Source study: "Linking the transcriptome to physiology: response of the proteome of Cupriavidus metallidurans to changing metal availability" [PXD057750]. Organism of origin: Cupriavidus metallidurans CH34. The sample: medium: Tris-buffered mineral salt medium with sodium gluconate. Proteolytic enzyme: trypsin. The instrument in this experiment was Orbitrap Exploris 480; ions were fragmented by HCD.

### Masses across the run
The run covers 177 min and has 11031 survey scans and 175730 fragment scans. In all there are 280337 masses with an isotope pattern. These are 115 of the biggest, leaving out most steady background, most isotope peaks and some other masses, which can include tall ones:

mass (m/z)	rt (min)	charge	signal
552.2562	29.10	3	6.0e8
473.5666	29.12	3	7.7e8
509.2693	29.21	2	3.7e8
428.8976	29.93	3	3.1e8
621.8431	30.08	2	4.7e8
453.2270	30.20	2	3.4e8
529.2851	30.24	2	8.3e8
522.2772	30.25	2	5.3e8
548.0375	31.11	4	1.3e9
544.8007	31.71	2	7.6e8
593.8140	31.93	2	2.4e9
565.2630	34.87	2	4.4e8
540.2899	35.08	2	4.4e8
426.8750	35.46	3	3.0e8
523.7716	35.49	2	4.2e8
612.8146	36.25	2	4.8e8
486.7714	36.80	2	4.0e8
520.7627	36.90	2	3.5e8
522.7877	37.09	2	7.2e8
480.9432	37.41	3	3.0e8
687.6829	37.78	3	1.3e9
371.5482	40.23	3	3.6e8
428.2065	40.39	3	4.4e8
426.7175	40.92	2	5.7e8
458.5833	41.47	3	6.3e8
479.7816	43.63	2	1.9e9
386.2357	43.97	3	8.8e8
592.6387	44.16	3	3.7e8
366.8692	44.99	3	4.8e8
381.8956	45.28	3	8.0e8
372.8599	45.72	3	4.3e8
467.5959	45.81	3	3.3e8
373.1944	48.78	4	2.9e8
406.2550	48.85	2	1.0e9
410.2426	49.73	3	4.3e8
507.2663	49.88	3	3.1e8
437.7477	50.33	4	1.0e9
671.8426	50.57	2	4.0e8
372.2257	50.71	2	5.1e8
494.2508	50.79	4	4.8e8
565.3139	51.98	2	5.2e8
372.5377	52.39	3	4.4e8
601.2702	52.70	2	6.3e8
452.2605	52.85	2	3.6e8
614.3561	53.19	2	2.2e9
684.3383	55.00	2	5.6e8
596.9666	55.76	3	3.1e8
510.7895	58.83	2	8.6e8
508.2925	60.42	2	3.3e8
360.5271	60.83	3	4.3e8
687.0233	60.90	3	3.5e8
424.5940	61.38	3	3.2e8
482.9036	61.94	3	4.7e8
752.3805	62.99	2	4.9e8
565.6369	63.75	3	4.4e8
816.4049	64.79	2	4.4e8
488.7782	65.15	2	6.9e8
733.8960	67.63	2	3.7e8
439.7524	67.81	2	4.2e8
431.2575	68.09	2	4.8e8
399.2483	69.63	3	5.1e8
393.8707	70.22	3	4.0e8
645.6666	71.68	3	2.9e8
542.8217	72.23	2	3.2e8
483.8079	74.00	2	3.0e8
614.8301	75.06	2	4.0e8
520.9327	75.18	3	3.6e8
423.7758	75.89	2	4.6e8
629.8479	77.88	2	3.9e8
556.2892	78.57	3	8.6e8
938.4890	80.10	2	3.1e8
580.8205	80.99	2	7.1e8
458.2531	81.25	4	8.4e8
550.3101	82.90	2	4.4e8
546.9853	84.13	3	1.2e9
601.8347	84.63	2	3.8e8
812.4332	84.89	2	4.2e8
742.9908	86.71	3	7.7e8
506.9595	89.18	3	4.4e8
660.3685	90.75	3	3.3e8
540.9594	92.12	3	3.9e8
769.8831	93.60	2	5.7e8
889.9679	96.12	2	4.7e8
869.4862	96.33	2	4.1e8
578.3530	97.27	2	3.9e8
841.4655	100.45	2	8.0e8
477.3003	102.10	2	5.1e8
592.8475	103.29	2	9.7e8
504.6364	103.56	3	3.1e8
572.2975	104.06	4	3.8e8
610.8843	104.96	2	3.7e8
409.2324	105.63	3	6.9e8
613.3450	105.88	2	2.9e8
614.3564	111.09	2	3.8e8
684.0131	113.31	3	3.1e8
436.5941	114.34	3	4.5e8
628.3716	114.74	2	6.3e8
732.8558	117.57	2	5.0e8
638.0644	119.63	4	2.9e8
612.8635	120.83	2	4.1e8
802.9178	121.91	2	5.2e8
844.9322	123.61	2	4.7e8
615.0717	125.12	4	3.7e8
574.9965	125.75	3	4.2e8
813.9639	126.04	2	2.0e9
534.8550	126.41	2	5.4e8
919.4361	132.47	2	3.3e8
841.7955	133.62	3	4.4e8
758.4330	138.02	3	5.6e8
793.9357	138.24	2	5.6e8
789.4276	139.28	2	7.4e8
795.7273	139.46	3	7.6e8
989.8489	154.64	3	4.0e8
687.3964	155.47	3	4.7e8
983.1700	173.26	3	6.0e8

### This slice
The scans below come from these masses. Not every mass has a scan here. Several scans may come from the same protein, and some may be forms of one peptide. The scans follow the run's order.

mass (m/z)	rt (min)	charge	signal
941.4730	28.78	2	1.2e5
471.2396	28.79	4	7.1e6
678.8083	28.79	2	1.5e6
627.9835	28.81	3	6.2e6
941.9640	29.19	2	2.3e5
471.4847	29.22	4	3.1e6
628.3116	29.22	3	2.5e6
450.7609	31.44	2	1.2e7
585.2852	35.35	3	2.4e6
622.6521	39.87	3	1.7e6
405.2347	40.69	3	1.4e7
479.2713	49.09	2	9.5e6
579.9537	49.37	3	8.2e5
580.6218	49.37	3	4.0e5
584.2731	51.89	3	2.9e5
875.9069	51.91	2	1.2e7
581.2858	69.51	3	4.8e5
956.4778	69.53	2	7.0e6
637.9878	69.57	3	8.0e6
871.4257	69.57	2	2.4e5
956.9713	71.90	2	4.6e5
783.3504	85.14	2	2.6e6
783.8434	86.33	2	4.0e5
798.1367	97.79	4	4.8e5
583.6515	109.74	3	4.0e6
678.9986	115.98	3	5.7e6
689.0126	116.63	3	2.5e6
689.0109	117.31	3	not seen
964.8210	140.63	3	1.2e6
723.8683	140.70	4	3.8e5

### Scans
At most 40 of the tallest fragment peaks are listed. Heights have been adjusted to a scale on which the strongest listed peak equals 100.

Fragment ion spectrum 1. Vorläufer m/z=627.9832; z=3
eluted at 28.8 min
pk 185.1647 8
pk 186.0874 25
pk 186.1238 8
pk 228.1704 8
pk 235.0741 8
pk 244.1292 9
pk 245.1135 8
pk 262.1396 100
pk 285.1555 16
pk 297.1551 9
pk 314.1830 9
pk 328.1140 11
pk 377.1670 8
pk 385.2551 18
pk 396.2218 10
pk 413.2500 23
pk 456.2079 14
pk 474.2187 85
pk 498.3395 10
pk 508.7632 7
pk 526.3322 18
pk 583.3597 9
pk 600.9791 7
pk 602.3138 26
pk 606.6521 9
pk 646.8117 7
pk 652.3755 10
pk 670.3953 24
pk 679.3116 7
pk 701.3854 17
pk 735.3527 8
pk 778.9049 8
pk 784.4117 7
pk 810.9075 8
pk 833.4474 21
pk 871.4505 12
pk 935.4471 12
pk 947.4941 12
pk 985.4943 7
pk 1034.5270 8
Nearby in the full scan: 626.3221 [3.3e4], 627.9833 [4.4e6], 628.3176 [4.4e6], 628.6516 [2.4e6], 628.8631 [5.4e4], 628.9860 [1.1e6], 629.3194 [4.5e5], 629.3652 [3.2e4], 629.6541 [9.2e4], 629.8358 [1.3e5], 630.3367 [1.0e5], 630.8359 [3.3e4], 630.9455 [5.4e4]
Assignment: KGQVIGSYNSM[Oxidation]VKPDDK (very strong)
Peaks accounted for: y2 at 262.14; y4 at 474.22; y5 at 602.31; GQ internal at 186.09; b7 at 670.40; b4 at 413.25; b8 at 833.45; a4 at 385.26; b5 at 526.33; y6 at 701.39; GQV internal at 285.16; y4-H2O at 456.21; y8 at 935.45; y8-CH4SO at 871.45; b9 at 947.49; PDD internal at 328.11; a5 at 498.34; b4-NH3 at 396.22; b7-H2O at 652.38; b3-NH3 at 297.16; precursor-CH4SO^3+ at 606.65; b3 at 314.18; b6 at 583.36; y2-H2O at 244.13; y2-NH3 at 245.11; SM[Oxidation] internal at 235.07; y3 at 377.17; b2 at 186.12; y13^2+ at 735.35; VK internal at 228.17; b10 at 1034.53; b15^2+ at 810.91; y9-CH4SO at 985.49; b10-H2O^2+ at 508.76

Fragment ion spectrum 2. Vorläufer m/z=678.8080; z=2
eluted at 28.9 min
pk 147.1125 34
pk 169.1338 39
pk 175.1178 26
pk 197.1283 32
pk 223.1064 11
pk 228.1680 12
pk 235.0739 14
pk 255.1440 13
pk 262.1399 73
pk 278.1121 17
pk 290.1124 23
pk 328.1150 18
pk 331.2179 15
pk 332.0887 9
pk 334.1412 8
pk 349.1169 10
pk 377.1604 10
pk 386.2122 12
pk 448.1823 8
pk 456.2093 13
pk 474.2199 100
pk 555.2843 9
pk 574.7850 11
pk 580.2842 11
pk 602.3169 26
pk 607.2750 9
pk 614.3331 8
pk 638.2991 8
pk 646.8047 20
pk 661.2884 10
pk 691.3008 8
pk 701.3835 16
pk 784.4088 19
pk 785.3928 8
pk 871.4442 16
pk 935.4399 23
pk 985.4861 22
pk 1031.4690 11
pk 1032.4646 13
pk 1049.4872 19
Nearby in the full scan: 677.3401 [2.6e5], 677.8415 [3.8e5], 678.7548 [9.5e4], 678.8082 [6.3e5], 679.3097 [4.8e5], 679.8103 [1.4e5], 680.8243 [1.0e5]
Against scan 1, the neutral mass is about 525.33 Da lighter. The two peak together, so the shorter may have broken off the longer in the ion source. The peaks in common include that scan's y2, y3, y4, y5, y6 and y8.
Assignment: GSYNSM[Oxidation]VKPDDK (very strong)
Peaks accounted for: y4 at 474.22; y2 at 262.14; y1 at 147.11; y5 at 602.32; b3-H2O at 290.11; y8 at 935.44; precursor-CH4SO^2+ at 646.80; y9 at 1049.49; PDD internal at 328.12; YN internal at 278.11; y6 at 701.38; SM[Oxidation] internal at 235.07; y9-NH3 at 1032.46; y4-H2O at 456.21; y9-H2O at 1031.47; y3 at 377.16; NSM[Oxidation] internal at 349.12; NSM[Oxidation]V internal at 448.18; b7-CH4SO at 691.30; SM[Oxidation]V internal at 334.14

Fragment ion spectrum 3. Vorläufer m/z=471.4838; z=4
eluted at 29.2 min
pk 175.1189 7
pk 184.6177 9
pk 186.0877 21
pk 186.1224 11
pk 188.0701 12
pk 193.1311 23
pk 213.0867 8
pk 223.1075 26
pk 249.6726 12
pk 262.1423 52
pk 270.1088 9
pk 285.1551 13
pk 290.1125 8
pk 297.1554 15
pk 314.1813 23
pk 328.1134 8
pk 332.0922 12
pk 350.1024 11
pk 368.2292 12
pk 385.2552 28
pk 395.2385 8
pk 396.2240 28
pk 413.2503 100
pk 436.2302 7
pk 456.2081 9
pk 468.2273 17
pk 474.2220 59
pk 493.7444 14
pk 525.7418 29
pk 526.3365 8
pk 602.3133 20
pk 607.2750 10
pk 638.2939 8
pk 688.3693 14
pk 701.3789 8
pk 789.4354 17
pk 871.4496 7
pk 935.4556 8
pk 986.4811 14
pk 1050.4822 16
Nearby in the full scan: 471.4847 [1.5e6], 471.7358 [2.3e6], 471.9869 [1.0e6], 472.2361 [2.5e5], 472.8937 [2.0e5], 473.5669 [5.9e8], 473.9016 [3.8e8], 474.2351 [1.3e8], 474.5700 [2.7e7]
Against scan 1, the neutral mass is about 0.98 Da heavier. The peaks in common include that scan's b3, b4, b5, y2, y4, y5, y6 and y8.
Assignment: KGQVIGSYN[Deamidated]SM[Oxidation]VKPDDK (very strong)
Peaks accounted for: b4 at 413.25; y4 at 474.22; y2 at 262.14; y9^2+ at 525.74; b4-NH3 at 396.22; a4 at 385.26; b3 at 314.18; GQ internal at 186.09; y5 at 602.31; y8^2+ at 468.23; y9 at 1050.48; b3-NH3 at 297.16; y9-CH4SO at 986.48; y9-CH4SO^2+ at 493.74; GQV internal at 285.16; N[Deamidated]SM[Oxidation]-H2O internal at 332.09; N[Deamidated]SM[Oxidation] internal at 350.10; b2 at 186.12; y10^2+ at 607.28; y4-H2O at 456.21; PDD internal at 328.11; PD internal at 213.09; b5 at 526.34; y6 at 701.38; b4-H2O at 395.24; y8 at 935.46; y8-CH4SO^2+ at 436.23; y8-CH4SO at 871.45

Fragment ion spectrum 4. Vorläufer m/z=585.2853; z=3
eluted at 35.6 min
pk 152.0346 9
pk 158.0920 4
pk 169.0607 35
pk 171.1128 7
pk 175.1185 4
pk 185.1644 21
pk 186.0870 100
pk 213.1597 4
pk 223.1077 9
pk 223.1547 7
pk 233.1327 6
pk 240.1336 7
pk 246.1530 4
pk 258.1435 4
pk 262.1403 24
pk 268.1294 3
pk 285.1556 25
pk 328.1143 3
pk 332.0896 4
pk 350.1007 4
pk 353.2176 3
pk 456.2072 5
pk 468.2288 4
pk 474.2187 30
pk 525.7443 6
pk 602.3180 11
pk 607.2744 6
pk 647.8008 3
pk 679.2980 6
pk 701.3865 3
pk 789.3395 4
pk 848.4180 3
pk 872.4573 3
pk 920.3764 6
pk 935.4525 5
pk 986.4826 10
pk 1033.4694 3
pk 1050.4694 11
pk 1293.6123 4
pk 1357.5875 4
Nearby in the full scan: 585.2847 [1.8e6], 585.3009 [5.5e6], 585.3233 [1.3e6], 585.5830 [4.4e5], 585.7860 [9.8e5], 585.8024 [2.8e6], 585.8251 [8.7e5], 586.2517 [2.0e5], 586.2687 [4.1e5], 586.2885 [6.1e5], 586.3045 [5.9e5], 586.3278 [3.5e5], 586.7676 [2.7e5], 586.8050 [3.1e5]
Compared with scan 1, this peptide measures about 128.09 Da lighter. The peaks in common include scan 1's y2, y4, y5, y6 and y8. Moved by the same mass: scan 1's b3 to 186.09 (b2 here), b4 to 285.16 (b3 here).
Assignment: GQVIGSYNSM[Oxidation]VKPDDK (very strong)
Peaks accounted for: b2 at 186.09; b2-NH3 at 169.06; y4 at 474.22; b3 at 285.16; y2 at 262.14; VI-CO internal at 185.16; y5 at 602.32; IG internal at 171.11; IGS-H2O internal at 240.13; y8 at 935.45; y4-H2O at 456.21; IGS internal at 258.14; a2 at 158.09; y8^2+ at 468.23; VI internal at 213.16; b3-NH3 at 268.13; y7 at 848.42; PDD internal at 328.11; y6 at 701.39

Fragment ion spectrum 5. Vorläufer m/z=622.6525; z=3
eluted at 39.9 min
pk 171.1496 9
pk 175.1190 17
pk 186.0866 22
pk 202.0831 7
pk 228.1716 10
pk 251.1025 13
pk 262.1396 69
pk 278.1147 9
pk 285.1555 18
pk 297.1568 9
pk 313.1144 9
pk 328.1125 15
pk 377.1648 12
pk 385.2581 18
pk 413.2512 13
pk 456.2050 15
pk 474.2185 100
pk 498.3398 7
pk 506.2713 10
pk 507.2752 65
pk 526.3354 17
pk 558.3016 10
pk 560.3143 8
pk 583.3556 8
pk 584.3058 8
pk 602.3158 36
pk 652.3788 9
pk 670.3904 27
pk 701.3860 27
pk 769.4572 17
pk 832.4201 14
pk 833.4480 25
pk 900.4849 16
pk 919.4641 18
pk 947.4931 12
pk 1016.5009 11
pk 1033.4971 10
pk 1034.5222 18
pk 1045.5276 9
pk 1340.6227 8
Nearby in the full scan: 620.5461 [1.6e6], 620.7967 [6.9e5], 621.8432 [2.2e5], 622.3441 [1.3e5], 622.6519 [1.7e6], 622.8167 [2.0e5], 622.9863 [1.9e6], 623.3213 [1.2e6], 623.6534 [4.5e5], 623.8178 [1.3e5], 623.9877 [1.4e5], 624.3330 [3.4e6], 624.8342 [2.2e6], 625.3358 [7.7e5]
Against scan 1, this peptide measures about 15.99 Da lighter. The peaks in common include scan 1's b8, b9, b10, y2, y3, y4, y5 and y6. Shifted by that mass: scan 1's y8 to 919.46.
Assignment: KGQVIGSYNSMVKPDDK (very strong)
Peaks accounted for: y4 at 474.22; y2 at 262.14; y5 at 602.32; y6 at 701.39; b7 at 670.39; b8 at 833.45; GQ internal at 186.09; y8 at 919.46; b10 at 1034.52; GQV internal at 285.16; a4 at 385.26; b5 at 526.34; y4-H2O at 456.21; PDD internal at 328.11; y7 at 832.42; b4 at 413.25; SY internal at 251.10; b9 at 947.49; y3 at 377.16; b10-H2O at 1016.50; VK internal at 228.17; y9 at 1033.50; b3-NH3 at 297.16; YN internal at 278.11; b7-H2O at 652.38; b6 at 583.36; y5-H2O at 584.31; y12 at 1340.62; NS internal at 202.08; a5 at 498.34

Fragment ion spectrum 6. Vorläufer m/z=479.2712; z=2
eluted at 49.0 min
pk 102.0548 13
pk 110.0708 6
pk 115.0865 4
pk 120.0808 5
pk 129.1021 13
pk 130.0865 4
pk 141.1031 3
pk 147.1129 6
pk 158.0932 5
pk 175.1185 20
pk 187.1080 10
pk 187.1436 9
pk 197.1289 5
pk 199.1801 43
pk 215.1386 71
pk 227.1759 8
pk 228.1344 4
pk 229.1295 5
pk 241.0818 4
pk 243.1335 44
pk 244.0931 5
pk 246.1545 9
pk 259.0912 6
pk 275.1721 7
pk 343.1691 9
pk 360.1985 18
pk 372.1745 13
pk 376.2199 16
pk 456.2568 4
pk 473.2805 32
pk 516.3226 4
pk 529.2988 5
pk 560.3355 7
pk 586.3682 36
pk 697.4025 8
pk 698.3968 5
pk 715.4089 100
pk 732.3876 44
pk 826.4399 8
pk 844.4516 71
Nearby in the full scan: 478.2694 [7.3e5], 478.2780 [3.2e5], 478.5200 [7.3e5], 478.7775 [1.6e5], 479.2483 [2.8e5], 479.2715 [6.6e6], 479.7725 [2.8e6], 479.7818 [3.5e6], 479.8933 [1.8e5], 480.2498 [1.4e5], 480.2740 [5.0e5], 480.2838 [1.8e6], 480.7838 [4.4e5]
Assignment: IEELLNAR (very strong)
Peaks accounted for: y6 at 715.41; a2 at 215.14; y7 at 844.45; b2 at 243.13; y5 at 586.37; y4 at 473.28; y1 at 175.12; y3 at 360.20; E immonium at 102.05; b3 at 372.17; y2 at 246.15; y3-NH3 at 343.17; y7-H2O at 826.44; y6-H2O at 697.40; EE internal at 259.09; y2-NH3 at 229.13; y1-NH3 at 158.09; LN internal at 228.13; y4-NH3 at 456.26; EE-H2O internal at 241.08
Probably co-isolated: IIGDAITGAK, charge 2, m/z 479.78; its peaks: y1 at 147.11; b2 at 227.18; y3 at 275.17; y4 at 376.22; y6 at 560.34; y8 at 732.39

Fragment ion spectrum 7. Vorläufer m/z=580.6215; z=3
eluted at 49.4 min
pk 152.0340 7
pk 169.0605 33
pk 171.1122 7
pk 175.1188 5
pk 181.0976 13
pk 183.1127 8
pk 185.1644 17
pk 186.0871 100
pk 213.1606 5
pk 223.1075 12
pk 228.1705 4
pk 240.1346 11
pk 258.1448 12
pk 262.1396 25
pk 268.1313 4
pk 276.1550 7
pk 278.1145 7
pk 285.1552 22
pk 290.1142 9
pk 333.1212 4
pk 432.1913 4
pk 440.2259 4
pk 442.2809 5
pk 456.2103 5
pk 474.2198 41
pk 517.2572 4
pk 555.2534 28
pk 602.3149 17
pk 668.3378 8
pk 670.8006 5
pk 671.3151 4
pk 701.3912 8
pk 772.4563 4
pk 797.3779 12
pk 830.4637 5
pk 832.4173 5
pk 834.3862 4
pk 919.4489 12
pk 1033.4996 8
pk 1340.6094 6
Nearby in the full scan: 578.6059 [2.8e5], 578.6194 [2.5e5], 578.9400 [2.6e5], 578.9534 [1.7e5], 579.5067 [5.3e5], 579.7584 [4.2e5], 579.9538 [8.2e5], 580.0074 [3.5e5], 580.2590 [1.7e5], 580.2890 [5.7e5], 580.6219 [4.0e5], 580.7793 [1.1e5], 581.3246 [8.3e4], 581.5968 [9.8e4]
Assignment: GQVIGSYNSMVKPDDK isolated at M+2 (very strong)
Peaks accounted for: b2 at 186.09; y4 at 474.22; b2-NH3 at 169.06; y2 at 262.14; b3 at 285.16; VI-CO internal at 185.16; y5 at 602.31; y8 at 919.45; IGS internal at 258.14; IGS-H2O internal at 240.13; y9 at 1033.50; y6 at 701.39; YN internal at 278.11; IG internal at 171.11; y12 at 1340.61; y4-H2O at 456.21; y7 at 832.42; y12^2+ at 670.80; VI internal at 213.16; VK internal at 228.17; NSM internal at 333.12; b3-NH3 at 268.13; y9^2+ at 517.26; NSMV internal at 432.19

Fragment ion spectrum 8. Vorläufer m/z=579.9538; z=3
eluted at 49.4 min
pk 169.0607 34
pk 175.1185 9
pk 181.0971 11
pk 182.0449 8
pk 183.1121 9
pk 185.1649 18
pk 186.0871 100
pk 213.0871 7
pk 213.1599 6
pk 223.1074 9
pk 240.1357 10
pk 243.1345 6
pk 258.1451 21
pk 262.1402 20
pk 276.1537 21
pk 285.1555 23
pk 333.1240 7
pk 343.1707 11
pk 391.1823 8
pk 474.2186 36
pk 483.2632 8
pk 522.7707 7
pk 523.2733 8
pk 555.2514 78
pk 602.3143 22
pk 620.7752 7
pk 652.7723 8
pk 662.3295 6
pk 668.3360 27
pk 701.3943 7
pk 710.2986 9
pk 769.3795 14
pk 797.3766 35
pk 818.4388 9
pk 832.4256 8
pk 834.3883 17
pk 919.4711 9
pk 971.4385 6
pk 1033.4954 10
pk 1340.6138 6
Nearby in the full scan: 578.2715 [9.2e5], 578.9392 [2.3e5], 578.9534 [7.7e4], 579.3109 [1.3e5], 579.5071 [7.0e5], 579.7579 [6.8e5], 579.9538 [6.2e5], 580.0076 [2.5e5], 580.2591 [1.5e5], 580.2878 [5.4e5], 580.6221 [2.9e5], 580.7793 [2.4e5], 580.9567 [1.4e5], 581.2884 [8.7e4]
Relative to scan 4, this peptide measures about 15.99 Da lighter. Shared peaks include that scan's b2, b3, y2, y4 and y5. Shifted by that mass: that scan's y7 to 832.43.
Assignment: GQVIGSYNSMVKPDDK (very strong)
Peaks accounted for: b2 at 186.09; y4 at 474.22; b2-NH3 at 169.06; b3 at 285.16; y5 at 602.31; IGS internal at 258.15; y2 at 262.14; VI-CO internal at 185.16; IGS-H2O internal at 240.14; y9 at 1033.50; y7 at 832.43; NSM internal at 333.12; PD internal at 213.09; VI internal at 213.16; y12 at 1340.61
Probably co-isolated: DRAPDLEVDGEM[Oxidation]HGDSALDEK, charge 4, m/z 579.51; its peaks: y2 at 276.15; b3 at 343.17; y3 at 391.18; b5 at 555.25; b6 at 668.34; b7 at 797.38; y8 at 834.39; y9 at 971.44

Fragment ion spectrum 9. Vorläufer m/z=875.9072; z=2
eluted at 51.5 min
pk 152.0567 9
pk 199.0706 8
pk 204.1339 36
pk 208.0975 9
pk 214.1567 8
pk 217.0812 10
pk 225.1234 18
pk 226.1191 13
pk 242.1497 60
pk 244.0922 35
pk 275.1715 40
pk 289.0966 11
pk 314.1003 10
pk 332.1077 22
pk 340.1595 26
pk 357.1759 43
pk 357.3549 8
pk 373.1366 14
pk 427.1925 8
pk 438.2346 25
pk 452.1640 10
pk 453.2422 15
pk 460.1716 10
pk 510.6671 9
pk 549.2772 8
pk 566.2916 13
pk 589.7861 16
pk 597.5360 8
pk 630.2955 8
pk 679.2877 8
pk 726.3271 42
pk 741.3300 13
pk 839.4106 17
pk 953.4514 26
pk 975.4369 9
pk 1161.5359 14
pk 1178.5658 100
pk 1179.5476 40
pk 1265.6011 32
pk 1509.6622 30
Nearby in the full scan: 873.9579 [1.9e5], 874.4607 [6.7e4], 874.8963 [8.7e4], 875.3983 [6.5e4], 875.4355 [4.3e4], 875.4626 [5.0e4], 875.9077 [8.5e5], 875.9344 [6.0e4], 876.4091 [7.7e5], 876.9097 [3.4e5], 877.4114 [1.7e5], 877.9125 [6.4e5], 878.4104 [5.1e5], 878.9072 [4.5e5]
Assignment: LQDESPQNLC[Carbamidomethyl]QYAGK (very strong)
Peaks accounted for: y10 at 1178.57; b2 at 242.15; b3 at 357.18; y6 at 726.33; y3 at 275.17; y2 at 204.13; QD internal at 244.09; y11 at 1265.60; y13 at 1509.66; y8 at 953.45; PQN internal at 340.16; y4 at 438.23; DES internal at 332.11; b2-NH3 at 225.12; y7 at 839.41; y10^2+ at 589.79; PQNL internal at 453.24; y10-NH3 at 1161.54; QDE internal at 373.14; PQ internal at 226.12; y5 at 566.29; PQNLC[Carbamidomethyl]Q internal at 741.33; C[Carbamidomethyl]Q internal at 289.10; DES-H2O internal at 314.10; ES internal at 217.08; ES-H2O internal at 199.07; a2 at 214.16; SPQN internal at 427.19

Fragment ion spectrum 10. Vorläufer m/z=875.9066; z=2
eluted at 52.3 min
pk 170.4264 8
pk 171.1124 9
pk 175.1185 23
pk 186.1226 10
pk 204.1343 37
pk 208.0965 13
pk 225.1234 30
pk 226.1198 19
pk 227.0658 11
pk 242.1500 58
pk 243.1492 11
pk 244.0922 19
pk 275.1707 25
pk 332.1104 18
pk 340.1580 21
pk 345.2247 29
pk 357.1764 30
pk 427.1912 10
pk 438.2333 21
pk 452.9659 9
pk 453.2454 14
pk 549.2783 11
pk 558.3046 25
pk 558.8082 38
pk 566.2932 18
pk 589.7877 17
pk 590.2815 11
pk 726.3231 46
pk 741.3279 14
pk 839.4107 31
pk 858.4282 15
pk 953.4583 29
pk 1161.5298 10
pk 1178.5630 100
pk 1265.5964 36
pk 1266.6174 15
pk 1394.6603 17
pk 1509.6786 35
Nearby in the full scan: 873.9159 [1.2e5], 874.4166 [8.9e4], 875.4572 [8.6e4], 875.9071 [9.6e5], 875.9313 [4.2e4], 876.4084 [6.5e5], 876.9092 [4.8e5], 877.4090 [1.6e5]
The same precursor as scan 9. Recurring here: scan 9's y5, y6, y7, y8, y10, y10^2+, y11 and y13.
Assignment: LQDESPQNLC[Carbamidomethyl]QYAGK (very strong)
Peaks accounted for: y10 at 1178.56; b2 at 242.15; y6 at 726.32; y2 at 204.13; y11 at 1265.60; y13 at 1509.68; y7 at 839.41; b2-NH3 at 225.12; b3 at 357.18; y8 at 953.46; y3 at 275.17; y4 at 438.23; PQ internal at 226.12; QD internal at 244.09; DES internal at 332.11; y5 at 566.29; y10^2+ at 589.79; PQNL internal at 453.25; SPQN internal at 427.19; y2-H2O at 186.12; y10-NH3 at 1161.53

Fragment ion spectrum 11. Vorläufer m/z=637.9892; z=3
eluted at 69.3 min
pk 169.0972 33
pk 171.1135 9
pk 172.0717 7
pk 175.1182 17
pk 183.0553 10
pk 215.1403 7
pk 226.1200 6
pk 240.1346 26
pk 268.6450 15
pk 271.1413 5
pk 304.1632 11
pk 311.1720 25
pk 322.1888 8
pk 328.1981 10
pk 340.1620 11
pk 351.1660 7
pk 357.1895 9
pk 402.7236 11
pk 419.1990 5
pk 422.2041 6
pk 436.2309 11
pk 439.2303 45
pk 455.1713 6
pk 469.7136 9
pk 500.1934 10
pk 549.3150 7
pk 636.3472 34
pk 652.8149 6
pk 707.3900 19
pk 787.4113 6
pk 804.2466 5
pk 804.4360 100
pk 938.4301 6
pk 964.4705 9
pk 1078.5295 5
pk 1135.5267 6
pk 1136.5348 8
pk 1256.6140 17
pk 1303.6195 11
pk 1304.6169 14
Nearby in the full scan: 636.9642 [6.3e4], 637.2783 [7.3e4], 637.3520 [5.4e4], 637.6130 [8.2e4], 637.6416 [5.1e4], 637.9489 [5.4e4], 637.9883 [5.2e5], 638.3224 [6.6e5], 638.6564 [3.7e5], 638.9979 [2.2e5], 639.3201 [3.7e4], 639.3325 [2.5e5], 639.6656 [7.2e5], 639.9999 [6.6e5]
Assignment: AVPAAAQPAGNC[Carbamidomethyl]PASLNFR (very strong)
Peaks accounted for: y7 at 804.44; PAAAQ internal at 439.23; y5 at 636.35; PA internal at 169.10; PAA internal at 240.13; PAAA internal at 311.17; y6 at 707.39; y1 at 175.12; y12 isotope at 1304.62; PAGN internal at 340.16; y12 at 1303.62; y7^2+ at 402.72; y3 at 436.23; PAGNC[Carbamidomethyl] internal at 500.19; b2 at 171.11; y8 at 964.47; y2 at 322.19; y10 isotope at 1136.53; GN internal at 172.07; y4 at 549.32; y10 at 1135.53; QP internal at 226.12; y7-NH3 at 787.41; y9 at 1078.53; AAQ internal at 271.14; y3-NH3 at 419.20

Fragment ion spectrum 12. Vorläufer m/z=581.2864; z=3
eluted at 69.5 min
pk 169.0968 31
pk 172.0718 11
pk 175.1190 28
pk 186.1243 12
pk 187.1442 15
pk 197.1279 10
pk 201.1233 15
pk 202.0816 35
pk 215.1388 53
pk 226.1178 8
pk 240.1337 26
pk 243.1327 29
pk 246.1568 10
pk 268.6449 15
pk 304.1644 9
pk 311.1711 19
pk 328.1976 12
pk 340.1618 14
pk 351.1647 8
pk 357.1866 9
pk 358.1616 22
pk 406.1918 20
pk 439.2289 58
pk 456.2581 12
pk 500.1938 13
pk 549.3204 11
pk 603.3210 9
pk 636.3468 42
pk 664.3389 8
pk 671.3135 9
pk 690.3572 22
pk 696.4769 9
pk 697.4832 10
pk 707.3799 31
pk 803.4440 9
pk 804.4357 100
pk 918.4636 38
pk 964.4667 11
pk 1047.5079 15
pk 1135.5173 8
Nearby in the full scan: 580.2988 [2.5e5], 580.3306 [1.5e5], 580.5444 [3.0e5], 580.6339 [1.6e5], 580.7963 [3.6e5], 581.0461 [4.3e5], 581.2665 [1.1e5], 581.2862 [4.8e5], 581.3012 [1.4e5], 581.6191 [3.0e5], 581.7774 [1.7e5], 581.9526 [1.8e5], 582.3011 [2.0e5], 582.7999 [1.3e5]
Relative to scan 11, the neutral mass is about 170.11 Da lighter. The peaks in common include that scan's y1, y4, y5, y6, y7, y8 and y10.
Assignment: PAAAQPAGNC[Carbamidomethyl]PASLNFR (very strong)
Peaks accounted for: y7 at 804.44; b5 at 439.23; y5 at 636.35; y6 at 707.38; b2 at 169.10; y1 at 175.12; b3 at 240.13; y6-NH3 at 690.36; b4 at 311.17; SL internal at 201.12; PAGN internal at 340.16; PAGNC[Carbamidomethyl] internal at 500.19; y4 at 549.32; GN internal at 172.07; y8 at 964.47; y10 at 1135.52; b8 at 664.34; QP internal at 226.12

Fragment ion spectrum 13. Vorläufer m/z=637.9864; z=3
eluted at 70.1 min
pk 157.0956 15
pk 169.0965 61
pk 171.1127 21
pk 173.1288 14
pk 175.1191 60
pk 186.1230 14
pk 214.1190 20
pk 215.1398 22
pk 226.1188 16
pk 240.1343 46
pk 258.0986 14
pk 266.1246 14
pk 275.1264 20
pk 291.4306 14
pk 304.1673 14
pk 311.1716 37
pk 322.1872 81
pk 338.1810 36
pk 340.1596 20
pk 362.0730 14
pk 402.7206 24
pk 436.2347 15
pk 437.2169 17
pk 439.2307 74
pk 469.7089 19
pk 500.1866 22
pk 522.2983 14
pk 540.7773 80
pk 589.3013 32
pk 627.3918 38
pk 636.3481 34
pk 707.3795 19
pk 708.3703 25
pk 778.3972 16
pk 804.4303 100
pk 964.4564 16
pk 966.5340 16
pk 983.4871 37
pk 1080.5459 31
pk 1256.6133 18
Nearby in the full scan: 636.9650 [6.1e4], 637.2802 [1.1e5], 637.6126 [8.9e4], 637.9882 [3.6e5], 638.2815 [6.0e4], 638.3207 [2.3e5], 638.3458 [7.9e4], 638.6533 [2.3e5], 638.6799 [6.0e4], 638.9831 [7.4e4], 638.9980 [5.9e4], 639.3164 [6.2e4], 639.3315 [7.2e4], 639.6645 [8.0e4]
The same precursor as scan 11. Recurring here: scan 11's y1, y2, y3, y5, y6, y7, y7^2+ and y8.
Assignment: AVPAAAQPAGNC[Carbamidomethyl]PASLNFR (strong)
Peaks accounted for: y7 at 804.43; y2 at 322.19; PAAAQ internal at 439.23; y1 at 175.12; PAA internal at 240.13; PAAA internal at 311.17; y5 at 636.35; y7^2+ at 402.72; b2 at 171.11; PAGN internal at 340.16; AAA internal at 214.12; y6 at 707.38; PAG internal at 226.12; y8 at 964.46; y3 at 436.23

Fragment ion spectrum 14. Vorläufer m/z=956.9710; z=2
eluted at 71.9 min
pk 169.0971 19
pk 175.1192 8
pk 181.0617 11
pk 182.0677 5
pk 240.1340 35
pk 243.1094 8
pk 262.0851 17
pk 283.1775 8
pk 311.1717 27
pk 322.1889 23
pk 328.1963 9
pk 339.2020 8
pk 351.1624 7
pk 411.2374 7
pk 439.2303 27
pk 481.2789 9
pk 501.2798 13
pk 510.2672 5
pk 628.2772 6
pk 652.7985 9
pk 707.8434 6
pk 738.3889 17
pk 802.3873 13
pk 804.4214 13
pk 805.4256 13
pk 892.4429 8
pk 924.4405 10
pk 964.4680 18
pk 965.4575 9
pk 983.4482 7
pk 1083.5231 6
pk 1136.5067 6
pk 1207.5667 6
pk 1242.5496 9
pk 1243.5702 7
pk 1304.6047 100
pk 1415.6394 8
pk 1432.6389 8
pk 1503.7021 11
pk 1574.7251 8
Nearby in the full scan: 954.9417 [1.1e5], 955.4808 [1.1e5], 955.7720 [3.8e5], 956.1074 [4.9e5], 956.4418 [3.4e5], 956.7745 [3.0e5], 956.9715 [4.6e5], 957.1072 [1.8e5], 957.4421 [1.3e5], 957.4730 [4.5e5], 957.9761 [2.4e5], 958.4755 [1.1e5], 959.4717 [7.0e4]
Compared with scan 11, the neutral mass is about 0.98 Da heavier. Shared peaks include scan 11's y1 and y2. Moved by the same mass: scan 11's y7 to 805.43, y8 to 965.46, y10 to 1136.51, y12 to 1304.60.
Assignment: AVPAAAQPAGNC[Carbamidomethyl]PASLN[Deamidated]FR (weak) / AVPAAAQPAGN[Deamidated]C[Carbamidomethyl]PASLNFR (very weak)
Too few site-determining ions to place the modification firmly.
Peaks accounted for (top candidate): y12 at 1304.60; PAA internal at 240.13; PAAAQ internal at 439.23; PAAA internal at 311.17; y2 at 322.19; PA internal at 169.10; y7 at 805.43; y14 at 1503.70; y8 at 965.46; y12^2+ at 652.80; b6 at 481.28; y13-NH3 at 1415.64; y13 at 1432.64; AGN internal at 243.11; y15 at 1574.73; y1 at 175.12; b4 at 339.20; y11 at 1207.57; y13-H2O^2+ at 707.84; y10 at 1136.51

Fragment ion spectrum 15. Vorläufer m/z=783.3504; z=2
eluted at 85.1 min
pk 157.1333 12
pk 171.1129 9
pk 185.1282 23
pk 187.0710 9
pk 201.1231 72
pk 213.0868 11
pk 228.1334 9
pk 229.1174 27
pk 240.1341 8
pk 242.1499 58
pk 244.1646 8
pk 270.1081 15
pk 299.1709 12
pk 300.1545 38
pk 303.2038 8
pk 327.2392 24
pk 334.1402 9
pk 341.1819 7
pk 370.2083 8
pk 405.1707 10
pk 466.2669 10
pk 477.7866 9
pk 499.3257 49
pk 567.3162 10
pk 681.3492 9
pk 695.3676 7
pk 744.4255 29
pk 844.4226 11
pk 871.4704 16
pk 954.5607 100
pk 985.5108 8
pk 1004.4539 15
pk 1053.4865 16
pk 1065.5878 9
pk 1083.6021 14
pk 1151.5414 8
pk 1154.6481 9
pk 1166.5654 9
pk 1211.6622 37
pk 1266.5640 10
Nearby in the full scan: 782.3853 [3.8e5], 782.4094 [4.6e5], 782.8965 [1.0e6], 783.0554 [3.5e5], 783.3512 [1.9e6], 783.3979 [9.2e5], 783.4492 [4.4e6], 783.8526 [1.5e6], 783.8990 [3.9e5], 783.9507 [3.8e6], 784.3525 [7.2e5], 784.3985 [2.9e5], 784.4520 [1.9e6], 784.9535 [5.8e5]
Assignment: DIADFC[Carbamidomethyl]YNTYGVK (very strong)
Peaks accounted for: a2 at 201.12; b3 at 300.15; b2 at 229.12; y8 at 1004.45; y7 at 844.42; y5 at 567.32; y10 at 1266.56; y4 at 466.27; y6 at 681.35; ADF internal at 334.14; y9 at 1151.54; y3 at 303.20; y6^2+ at 341.18

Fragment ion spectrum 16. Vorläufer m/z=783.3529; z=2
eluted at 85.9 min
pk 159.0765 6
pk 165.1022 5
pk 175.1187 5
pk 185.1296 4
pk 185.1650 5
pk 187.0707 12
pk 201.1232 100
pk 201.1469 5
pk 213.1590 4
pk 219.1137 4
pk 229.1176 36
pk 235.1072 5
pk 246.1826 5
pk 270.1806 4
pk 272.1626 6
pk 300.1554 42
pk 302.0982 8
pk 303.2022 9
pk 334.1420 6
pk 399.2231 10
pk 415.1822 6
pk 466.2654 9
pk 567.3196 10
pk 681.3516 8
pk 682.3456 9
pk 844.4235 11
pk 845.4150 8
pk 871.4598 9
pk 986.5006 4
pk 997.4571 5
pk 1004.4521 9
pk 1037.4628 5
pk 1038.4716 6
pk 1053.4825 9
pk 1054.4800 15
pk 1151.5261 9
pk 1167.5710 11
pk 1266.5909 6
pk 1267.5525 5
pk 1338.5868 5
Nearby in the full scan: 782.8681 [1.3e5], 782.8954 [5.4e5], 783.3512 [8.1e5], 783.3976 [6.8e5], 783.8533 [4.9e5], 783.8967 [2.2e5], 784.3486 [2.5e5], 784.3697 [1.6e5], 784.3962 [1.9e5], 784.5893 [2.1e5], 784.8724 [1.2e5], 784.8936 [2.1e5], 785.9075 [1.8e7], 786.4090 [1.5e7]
Same precursor as scan 15. Recurring here: scan 15's b3, y3, y4, y5, y6, y7, y8 and y9.
Assignment: DIADFC[Carbamidomethyl]YNTYGVK (very strong)
Peaks accounted for: a2 at 201.12; b3 at 300.16; b2 at 229.12; AD internal at 187.07; y7 at 844.42; y5 at 567.32; y9 at 1151.53; y4 at 466.27; y8 at 1004.45; y3 at 303.20; y6 at 681.35; b4 at 415.18; AD-CO internal at 159.08; ADF internal at 334.14; a3 at 272.16; y2 at 246.18; IA internal at 185.13

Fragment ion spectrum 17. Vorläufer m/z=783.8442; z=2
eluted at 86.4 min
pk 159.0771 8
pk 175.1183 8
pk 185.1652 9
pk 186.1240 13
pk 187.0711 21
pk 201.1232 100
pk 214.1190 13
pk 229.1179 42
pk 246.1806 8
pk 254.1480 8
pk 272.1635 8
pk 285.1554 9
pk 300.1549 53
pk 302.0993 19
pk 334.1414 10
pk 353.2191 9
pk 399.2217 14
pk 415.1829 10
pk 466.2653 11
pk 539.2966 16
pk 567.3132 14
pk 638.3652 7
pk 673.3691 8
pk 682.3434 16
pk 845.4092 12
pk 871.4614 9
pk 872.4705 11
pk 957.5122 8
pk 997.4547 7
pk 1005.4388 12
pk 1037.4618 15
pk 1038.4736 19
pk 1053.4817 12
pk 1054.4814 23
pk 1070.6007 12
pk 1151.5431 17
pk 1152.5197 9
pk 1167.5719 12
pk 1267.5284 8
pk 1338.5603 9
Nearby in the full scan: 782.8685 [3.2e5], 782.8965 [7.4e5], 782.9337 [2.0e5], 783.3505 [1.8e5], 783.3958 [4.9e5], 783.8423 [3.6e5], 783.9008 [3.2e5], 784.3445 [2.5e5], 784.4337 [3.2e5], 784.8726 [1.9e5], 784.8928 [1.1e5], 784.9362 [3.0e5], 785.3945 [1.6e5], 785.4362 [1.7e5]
Relative to scan 16, this peptide measures about 0.98 Da heavier. Shared peaks include scan 16's b2, b3, b4, y2, y4 and y5. Moved by the same mass: that scan's y6 to 682.34, y7 to 845.41, y8 to 1005.44.
Assignment: DIADFC[Carbamidomethyl]YN[Deamidated]TYGVK (very strong)
Peaks accounted for: a2 at 201.12; b3 at 300.15; b2 at 229.12; AD internal at 187.07; y6 at 682.34; y5 at 567.31; y7 at 845.41; y8 at 1005.44; y4 at 466.27; ADF internal at 334.14; b4 at 415.18; y11 at 1338.56; a3 at 272.16; y10 at 1267.53; AD-CO internal at 159.08; y2 at 246.18

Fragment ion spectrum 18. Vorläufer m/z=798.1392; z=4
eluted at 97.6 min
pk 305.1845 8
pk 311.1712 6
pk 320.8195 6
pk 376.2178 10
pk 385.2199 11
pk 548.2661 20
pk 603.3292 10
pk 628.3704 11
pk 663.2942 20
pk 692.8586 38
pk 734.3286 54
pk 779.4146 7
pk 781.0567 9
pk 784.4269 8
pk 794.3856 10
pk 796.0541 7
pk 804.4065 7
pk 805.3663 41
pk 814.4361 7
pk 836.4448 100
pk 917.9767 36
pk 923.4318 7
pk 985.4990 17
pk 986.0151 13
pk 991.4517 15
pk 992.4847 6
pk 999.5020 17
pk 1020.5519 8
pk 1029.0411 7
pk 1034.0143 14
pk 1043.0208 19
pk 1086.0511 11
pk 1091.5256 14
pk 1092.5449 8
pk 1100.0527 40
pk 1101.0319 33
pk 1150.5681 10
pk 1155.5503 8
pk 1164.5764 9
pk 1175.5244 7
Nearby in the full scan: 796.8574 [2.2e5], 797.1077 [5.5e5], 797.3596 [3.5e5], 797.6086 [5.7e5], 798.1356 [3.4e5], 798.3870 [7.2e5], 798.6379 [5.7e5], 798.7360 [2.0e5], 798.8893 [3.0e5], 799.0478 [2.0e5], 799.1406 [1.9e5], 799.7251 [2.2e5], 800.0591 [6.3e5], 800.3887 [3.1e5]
Assignment: unidentified

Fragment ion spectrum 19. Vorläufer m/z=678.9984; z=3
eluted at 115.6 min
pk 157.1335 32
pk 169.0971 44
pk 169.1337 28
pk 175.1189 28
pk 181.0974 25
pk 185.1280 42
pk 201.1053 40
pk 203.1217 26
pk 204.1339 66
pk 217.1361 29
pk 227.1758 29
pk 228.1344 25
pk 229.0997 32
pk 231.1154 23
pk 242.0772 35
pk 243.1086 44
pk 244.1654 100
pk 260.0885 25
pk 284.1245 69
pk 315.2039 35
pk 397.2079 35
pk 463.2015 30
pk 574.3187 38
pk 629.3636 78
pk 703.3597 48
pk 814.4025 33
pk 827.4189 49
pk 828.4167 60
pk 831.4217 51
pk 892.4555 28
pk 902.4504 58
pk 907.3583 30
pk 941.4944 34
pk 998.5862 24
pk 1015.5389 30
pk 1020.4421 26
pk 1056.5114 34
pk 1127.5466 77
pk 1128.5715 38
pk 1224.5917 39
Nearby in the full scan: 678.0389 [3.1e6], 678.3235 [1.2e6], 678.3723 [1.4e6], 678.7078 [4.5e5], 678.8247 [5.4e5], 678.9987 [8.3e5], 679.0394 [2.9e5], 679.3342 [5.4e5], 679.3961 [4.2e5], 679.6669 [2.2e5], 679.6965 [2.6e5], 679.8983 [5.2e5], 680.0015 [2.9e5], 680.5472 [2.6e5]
Assignment: GSDANPMYALLAQETGTAPK (strong)
Peaks accounted for: y2 at 244.17; y9 at 902.45; y8 at 831.42; y7 at 703.36; y6 at 574.32; y3 at 315.20; b3-H2O at 242.08; PMYA internal at 463.20; b9 at 907.36; y10 at 1015.54; b10 at 1020.44; y5-H2O^2+ at 228.13; b3 at 260.09

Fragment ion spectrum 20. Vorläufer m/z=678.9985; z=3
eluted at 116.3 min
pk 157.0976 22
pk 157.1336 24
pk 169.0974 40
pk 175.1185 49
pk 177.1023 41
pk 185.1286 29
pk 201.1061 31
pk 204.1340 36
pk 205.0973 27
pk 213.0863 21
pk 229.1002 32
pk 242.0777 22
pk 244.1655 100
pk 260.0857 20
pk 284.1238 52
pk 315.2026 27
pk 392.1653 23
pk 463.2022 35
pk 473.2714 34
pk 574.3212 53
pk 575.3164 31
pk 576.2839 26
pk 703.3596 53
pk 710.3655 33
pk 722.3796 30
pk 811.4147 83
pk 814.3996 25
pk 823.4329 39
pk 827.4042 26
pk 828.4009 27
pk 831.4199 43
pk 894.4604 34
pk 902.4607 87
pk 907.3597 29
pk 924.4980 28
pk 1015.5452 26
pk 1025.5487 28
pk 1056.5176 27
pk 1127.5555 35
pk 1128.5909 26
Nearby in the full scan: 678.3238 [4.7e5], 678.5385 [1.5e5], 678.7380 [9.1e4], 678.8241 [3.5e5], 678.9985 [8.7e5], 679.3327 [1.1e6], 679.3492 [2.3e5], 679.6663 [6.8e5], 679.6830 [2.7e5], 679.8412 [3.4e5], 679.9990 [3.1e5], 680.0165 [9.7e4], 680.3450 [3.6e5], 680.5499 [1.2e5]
The same precursor as scan 19. The peaks in common include scan 19's b9, y2, y3, y6, y7, y8, y9 and y10.
Assignment: GSDANPMYALLAQETGTAPK (very strong)
Peaks accounted for: y2 at 244.17; y9 at 902.46; y6 at 574.32; y7 at 703.36; y8 at 831.42; PMYA internal at 463.20; y5 at 473.27; b9 at 907.36; y3 at 315.20; PMYAL internal at 576.28; y10 at 1015.55; y8-NH3 at 814.40; PMY internal at 392.17; b3-H2O at 242.08; b3 at 260.09
Probably co-isolated: GFETITYMLAGR, charge 2, m/z 679.84; its peaks: y1 at 175.12; b2 at 205.10; y6 at 710.37; y7 at 811.41; y8 at 924.50; y9 at 1025.55

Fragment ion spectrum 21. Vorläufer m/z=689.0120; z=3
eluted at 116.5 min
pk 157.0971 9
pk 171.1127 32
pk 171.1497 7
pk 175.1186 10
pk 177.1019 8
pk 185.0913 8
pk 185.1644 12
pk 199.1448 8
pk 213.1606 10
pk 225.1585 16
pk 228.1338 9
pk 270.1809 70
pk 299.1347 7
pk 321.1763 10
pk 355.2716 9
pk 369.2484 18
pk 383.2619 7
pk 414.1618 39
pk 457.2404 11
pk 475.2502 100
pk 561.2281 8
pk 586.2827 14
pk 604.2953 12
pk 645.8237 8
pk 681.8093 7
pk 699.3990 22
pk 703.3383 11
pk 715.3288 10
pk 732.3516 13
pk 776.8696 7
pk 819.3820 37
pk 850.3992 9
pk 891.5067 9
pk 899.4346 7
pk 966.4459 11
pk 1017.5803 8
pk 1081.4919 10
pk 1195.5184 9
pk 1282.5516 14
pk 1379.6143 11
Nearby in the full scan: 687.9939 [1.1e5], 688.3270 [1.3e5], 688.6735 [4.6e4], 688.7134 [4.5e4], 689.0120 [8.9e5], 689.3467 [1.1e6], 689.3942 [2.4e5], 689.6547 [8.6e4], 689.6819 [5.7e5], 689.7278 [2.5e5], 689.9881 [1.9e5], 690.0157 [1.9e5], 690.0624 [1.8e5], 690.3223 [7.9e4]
Assignment: GLVVLGFPSNDFSQEPGSSK (very strong)
Peaks accounted for: y5 at 475.25; b3 at 270.18; PSND internal at 414.16; y8 at 819.38; b2 at 171.11; b4 at 369.25; y12 at 1282.55; y6-H2O at 586.28; y7 at 732.35; LV-CO internal at 185.16; y6 at 604.30; y5-H2O at 457.24; y13 at 1379.61; y9 at 966.45; y7-NH3 at 715.33; LV internal at 213.16; y3 at 321.18; y11 at 1195.52; PS-CO internal at 157.10; VV internal at 199.14; PS internal at 185.09; PSNDF internal at 561.23; PSN internal at 299.13; VV-CO internal at 171.15

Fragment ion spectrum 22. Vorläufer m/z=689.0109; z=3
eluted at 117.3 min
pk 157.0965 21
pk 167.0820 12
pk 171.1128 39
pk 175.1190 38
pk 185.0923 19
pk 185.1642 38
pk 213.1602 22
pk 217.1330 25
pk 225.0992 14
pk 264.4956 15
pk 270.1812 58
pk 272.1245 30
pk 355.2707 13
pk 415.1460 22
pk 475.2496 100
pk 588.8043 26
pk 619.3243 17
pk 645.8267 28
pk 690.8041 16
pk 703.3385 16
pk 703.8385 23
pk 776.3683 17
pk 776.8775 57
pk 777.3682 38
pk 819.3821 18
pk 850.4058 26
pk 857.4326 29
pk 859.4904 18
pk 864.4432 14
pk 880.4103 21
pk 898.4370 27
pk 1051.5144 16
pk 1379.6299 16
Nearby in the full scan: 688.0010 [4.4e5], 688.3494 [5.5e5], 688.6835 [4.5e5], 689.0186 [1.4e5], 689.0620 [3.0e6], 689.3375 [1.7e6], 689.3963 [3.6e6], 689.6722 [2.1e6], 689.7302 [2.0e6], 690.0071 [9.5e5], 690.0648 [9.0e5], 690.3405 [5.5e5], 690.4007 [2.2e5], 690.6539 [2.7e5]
Same precursor as scan 21. Shared peaks include scan 21's b2, b3, y5, y8 and y13.
Assignment: GLVVLGFPSNDFSQEPGSSK (strong)
Peaks accounted for: y5 at 475.25; b3 at 270.18; b2 at 171.11; y17^2+ at 898.44; y8 at 819.38; y13 at 1379.63

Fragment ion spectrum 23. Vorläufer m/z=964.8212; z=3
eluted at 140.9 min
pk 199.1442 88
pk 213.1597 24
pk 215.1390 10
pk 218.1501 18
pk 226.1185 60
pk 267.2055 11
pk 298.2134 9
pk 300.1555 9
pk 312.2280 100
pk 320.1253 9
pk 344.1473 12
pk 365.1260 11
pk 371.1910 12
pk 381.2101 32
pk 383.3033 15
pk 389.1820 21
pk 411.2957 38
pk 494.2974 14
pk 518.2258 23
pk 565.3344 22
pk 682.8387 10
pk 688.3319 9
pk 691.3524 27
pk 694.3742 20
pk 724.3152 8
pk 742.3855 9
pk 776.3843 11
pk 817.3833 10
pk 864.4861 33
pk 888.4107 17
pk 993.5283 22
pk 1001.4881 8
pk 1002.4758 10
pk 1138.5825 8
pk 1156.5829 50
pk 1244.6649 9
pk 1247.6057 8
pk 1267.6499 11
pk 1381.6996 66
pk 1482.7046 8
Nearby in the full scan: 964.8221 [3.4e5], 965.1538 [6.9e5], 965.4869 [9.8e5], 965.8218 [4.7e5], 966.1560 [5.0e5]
Assignment: VVLVVNTASYC[Carbamidomethyl]GFTPQYEGLEALYAK (strong)
Peaks accounted for: b3 at 312.23; b2 at 199.14; y12 at 1381.70; PQ internal at 226.12; y10 at 1156.58; b4 at 411.30; y8 at 864.49; y3 at 381.21; y12^2+ at 691.35; VL internal at 213.16; PQYE internal at 518.23; y5 at 565.33; y9 at 993.53; PQY internal at 389.18; y6 at 694.37; y2 at 218.15; a4 at 383.30; y4 at 494.30; GLEA internal at 371.19; C[Carbamidomethyl]GF internal at 365.13; y12-NH3^2+ at 682.84; EGL internal at 300.16; PQYEGL internal at 688.33; y10-H2O at 1138.58

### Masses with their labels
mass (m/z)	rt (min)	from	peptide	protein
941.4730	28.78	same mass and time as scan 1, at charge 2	KGQVIGSYNSM[Oxidation]VKPDDK	Glutathione peroxidase (Q1LSH2)
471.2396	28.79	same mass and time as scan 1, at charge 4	KGQVIGSYNSM[Oxidation]VKPDDK	Glutathione peroxidase (Q1LSH2)
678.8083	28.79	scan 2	GSYNSM[Oxidation]VKPDDK	Glutathione peroxidase (Q1LSH2)
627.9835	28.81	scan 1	KGQVIGSYNSM[Oxidation]VKPDDK	Glutathione peroxidase (Q1LSH2)
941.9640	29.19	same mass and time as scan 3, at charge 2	KGQVIGSYN[Deamidated]SM[Oxidation]VKPDDK	Glutathione peroxidase (Q1LSH2)
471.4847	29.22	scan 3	KGQVIGSYN[Deamidated]SM[Oxidation]VKPDDK	Glutathione peroxidase (Q1LSH2)
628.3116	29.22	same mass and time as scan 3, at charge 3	KGQVIGSYN[Deamidated]SM[Oxidation]VKPDDK	Glutathione peroxidase (Q1LSH2)
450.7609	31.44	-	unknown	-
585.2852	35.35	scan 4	GQVIGSYNSM[Oxidation]VKPDDK	Glutathione peroxidase (Q1LSH2)
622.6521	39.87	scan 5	KGQVIGSYNSMVKPDDK	Glutathione peroxidase (Q1LSH2)
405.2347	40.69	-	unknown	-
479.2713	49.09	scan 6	IEELLNAR	Glutathione peroxidase (Q1LSH2)
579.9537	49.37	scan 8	GQVIGSYNSMVKPDDK	Glutathione peroxidase (Q1LSH2)
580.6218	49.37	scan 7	GQVIGSYNSMVKPDDK isolated at M+2	Glutathione peroxidase (Q1LSH2)
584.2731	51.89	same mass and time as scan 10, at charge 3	LQDESPQNLC[Carbamidomethyl]QYAGK	Glutathione peroxidase (Q1LSH2)
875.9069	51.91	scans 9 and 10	LQDESPQNLC[Carbamidomethyl]QYAGK	Glutathione peroxidase (Q1LSH2)
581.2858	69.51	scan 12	PAAAQPAGNC[Carbamidomethyl]PASLNFR	Glutathione peroxidase (Q1LSH2)
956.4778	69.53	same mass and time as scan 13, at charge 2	AVPAAAQPAGNC[Carbamidomethyl]PASLNFR	Glutathione peroxidase (Q1LSH2)
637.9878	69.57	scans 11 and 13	AVPAAAQPAGNC[Carbamidomethyl]PASLNFR	Glutathione peroxidase (Q1LSH2)
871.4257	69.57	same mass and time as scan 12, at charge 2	PAAAQPAGNC[Carbamidomethyl]PASLNFR	Glutathione peroxidase (Q1LSH2)
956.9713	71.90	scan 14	AVPAAAQPAGNC[Carbamidomethyl]PASLN[Deamidated]FR (site uncertain)	Glutathione peroxidase (Q1LSH2)
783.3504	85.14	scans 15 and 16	DIADFC[Carbamidomethyl]YNTYGVK	Glutathione peroxidase (Q1LSH2)
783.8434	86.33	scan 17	DIADFC[Carbamidomethyl]YN[Deamidated]TYGVK	Glutathione peroxidase (Q1LSH2)
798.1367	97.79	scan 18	unknown	-
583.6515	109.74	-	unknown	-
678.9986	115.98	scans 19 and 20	GSDANPMYALLAQETGTAPK	Glutathione peroxidase (Q1LSH2)
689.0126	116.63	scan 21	GLVVLGFPSNDFSQEPGSSK	Glutathione peroxidase (Q1LSH2)
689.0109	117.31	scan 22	GLVVLGFPSNDFSQEPGSSK	Glutathione peroxidase (Q1LSH2)
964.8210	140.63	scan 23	VVLVVNTASYC[Carbamidomethyl]GFTPQYEGLEALYAK	Glutathione peroxidase (Q1LSH2)
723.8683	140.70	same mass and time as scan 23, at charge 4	VVLVVNTASYC[Carbamidomethyl]GFTPQYEGLEALYAK	Glutathione peroxidase (Q1LSH2)

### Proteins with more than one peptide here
- Scans 1, 2, 3, 4, 5, 6, 7, 8, 9, 10, 11, 12, 13, 14, 15, 16, 17, 19, 20, 21, 22 and 23: 11 peptides of Glutathione peroxidase (Rmet_0018, Q1LSH2). These scans cover residues 39-57, 61-101, 106-138, 149-168, 179-195 and 201-208 of its 208 residues.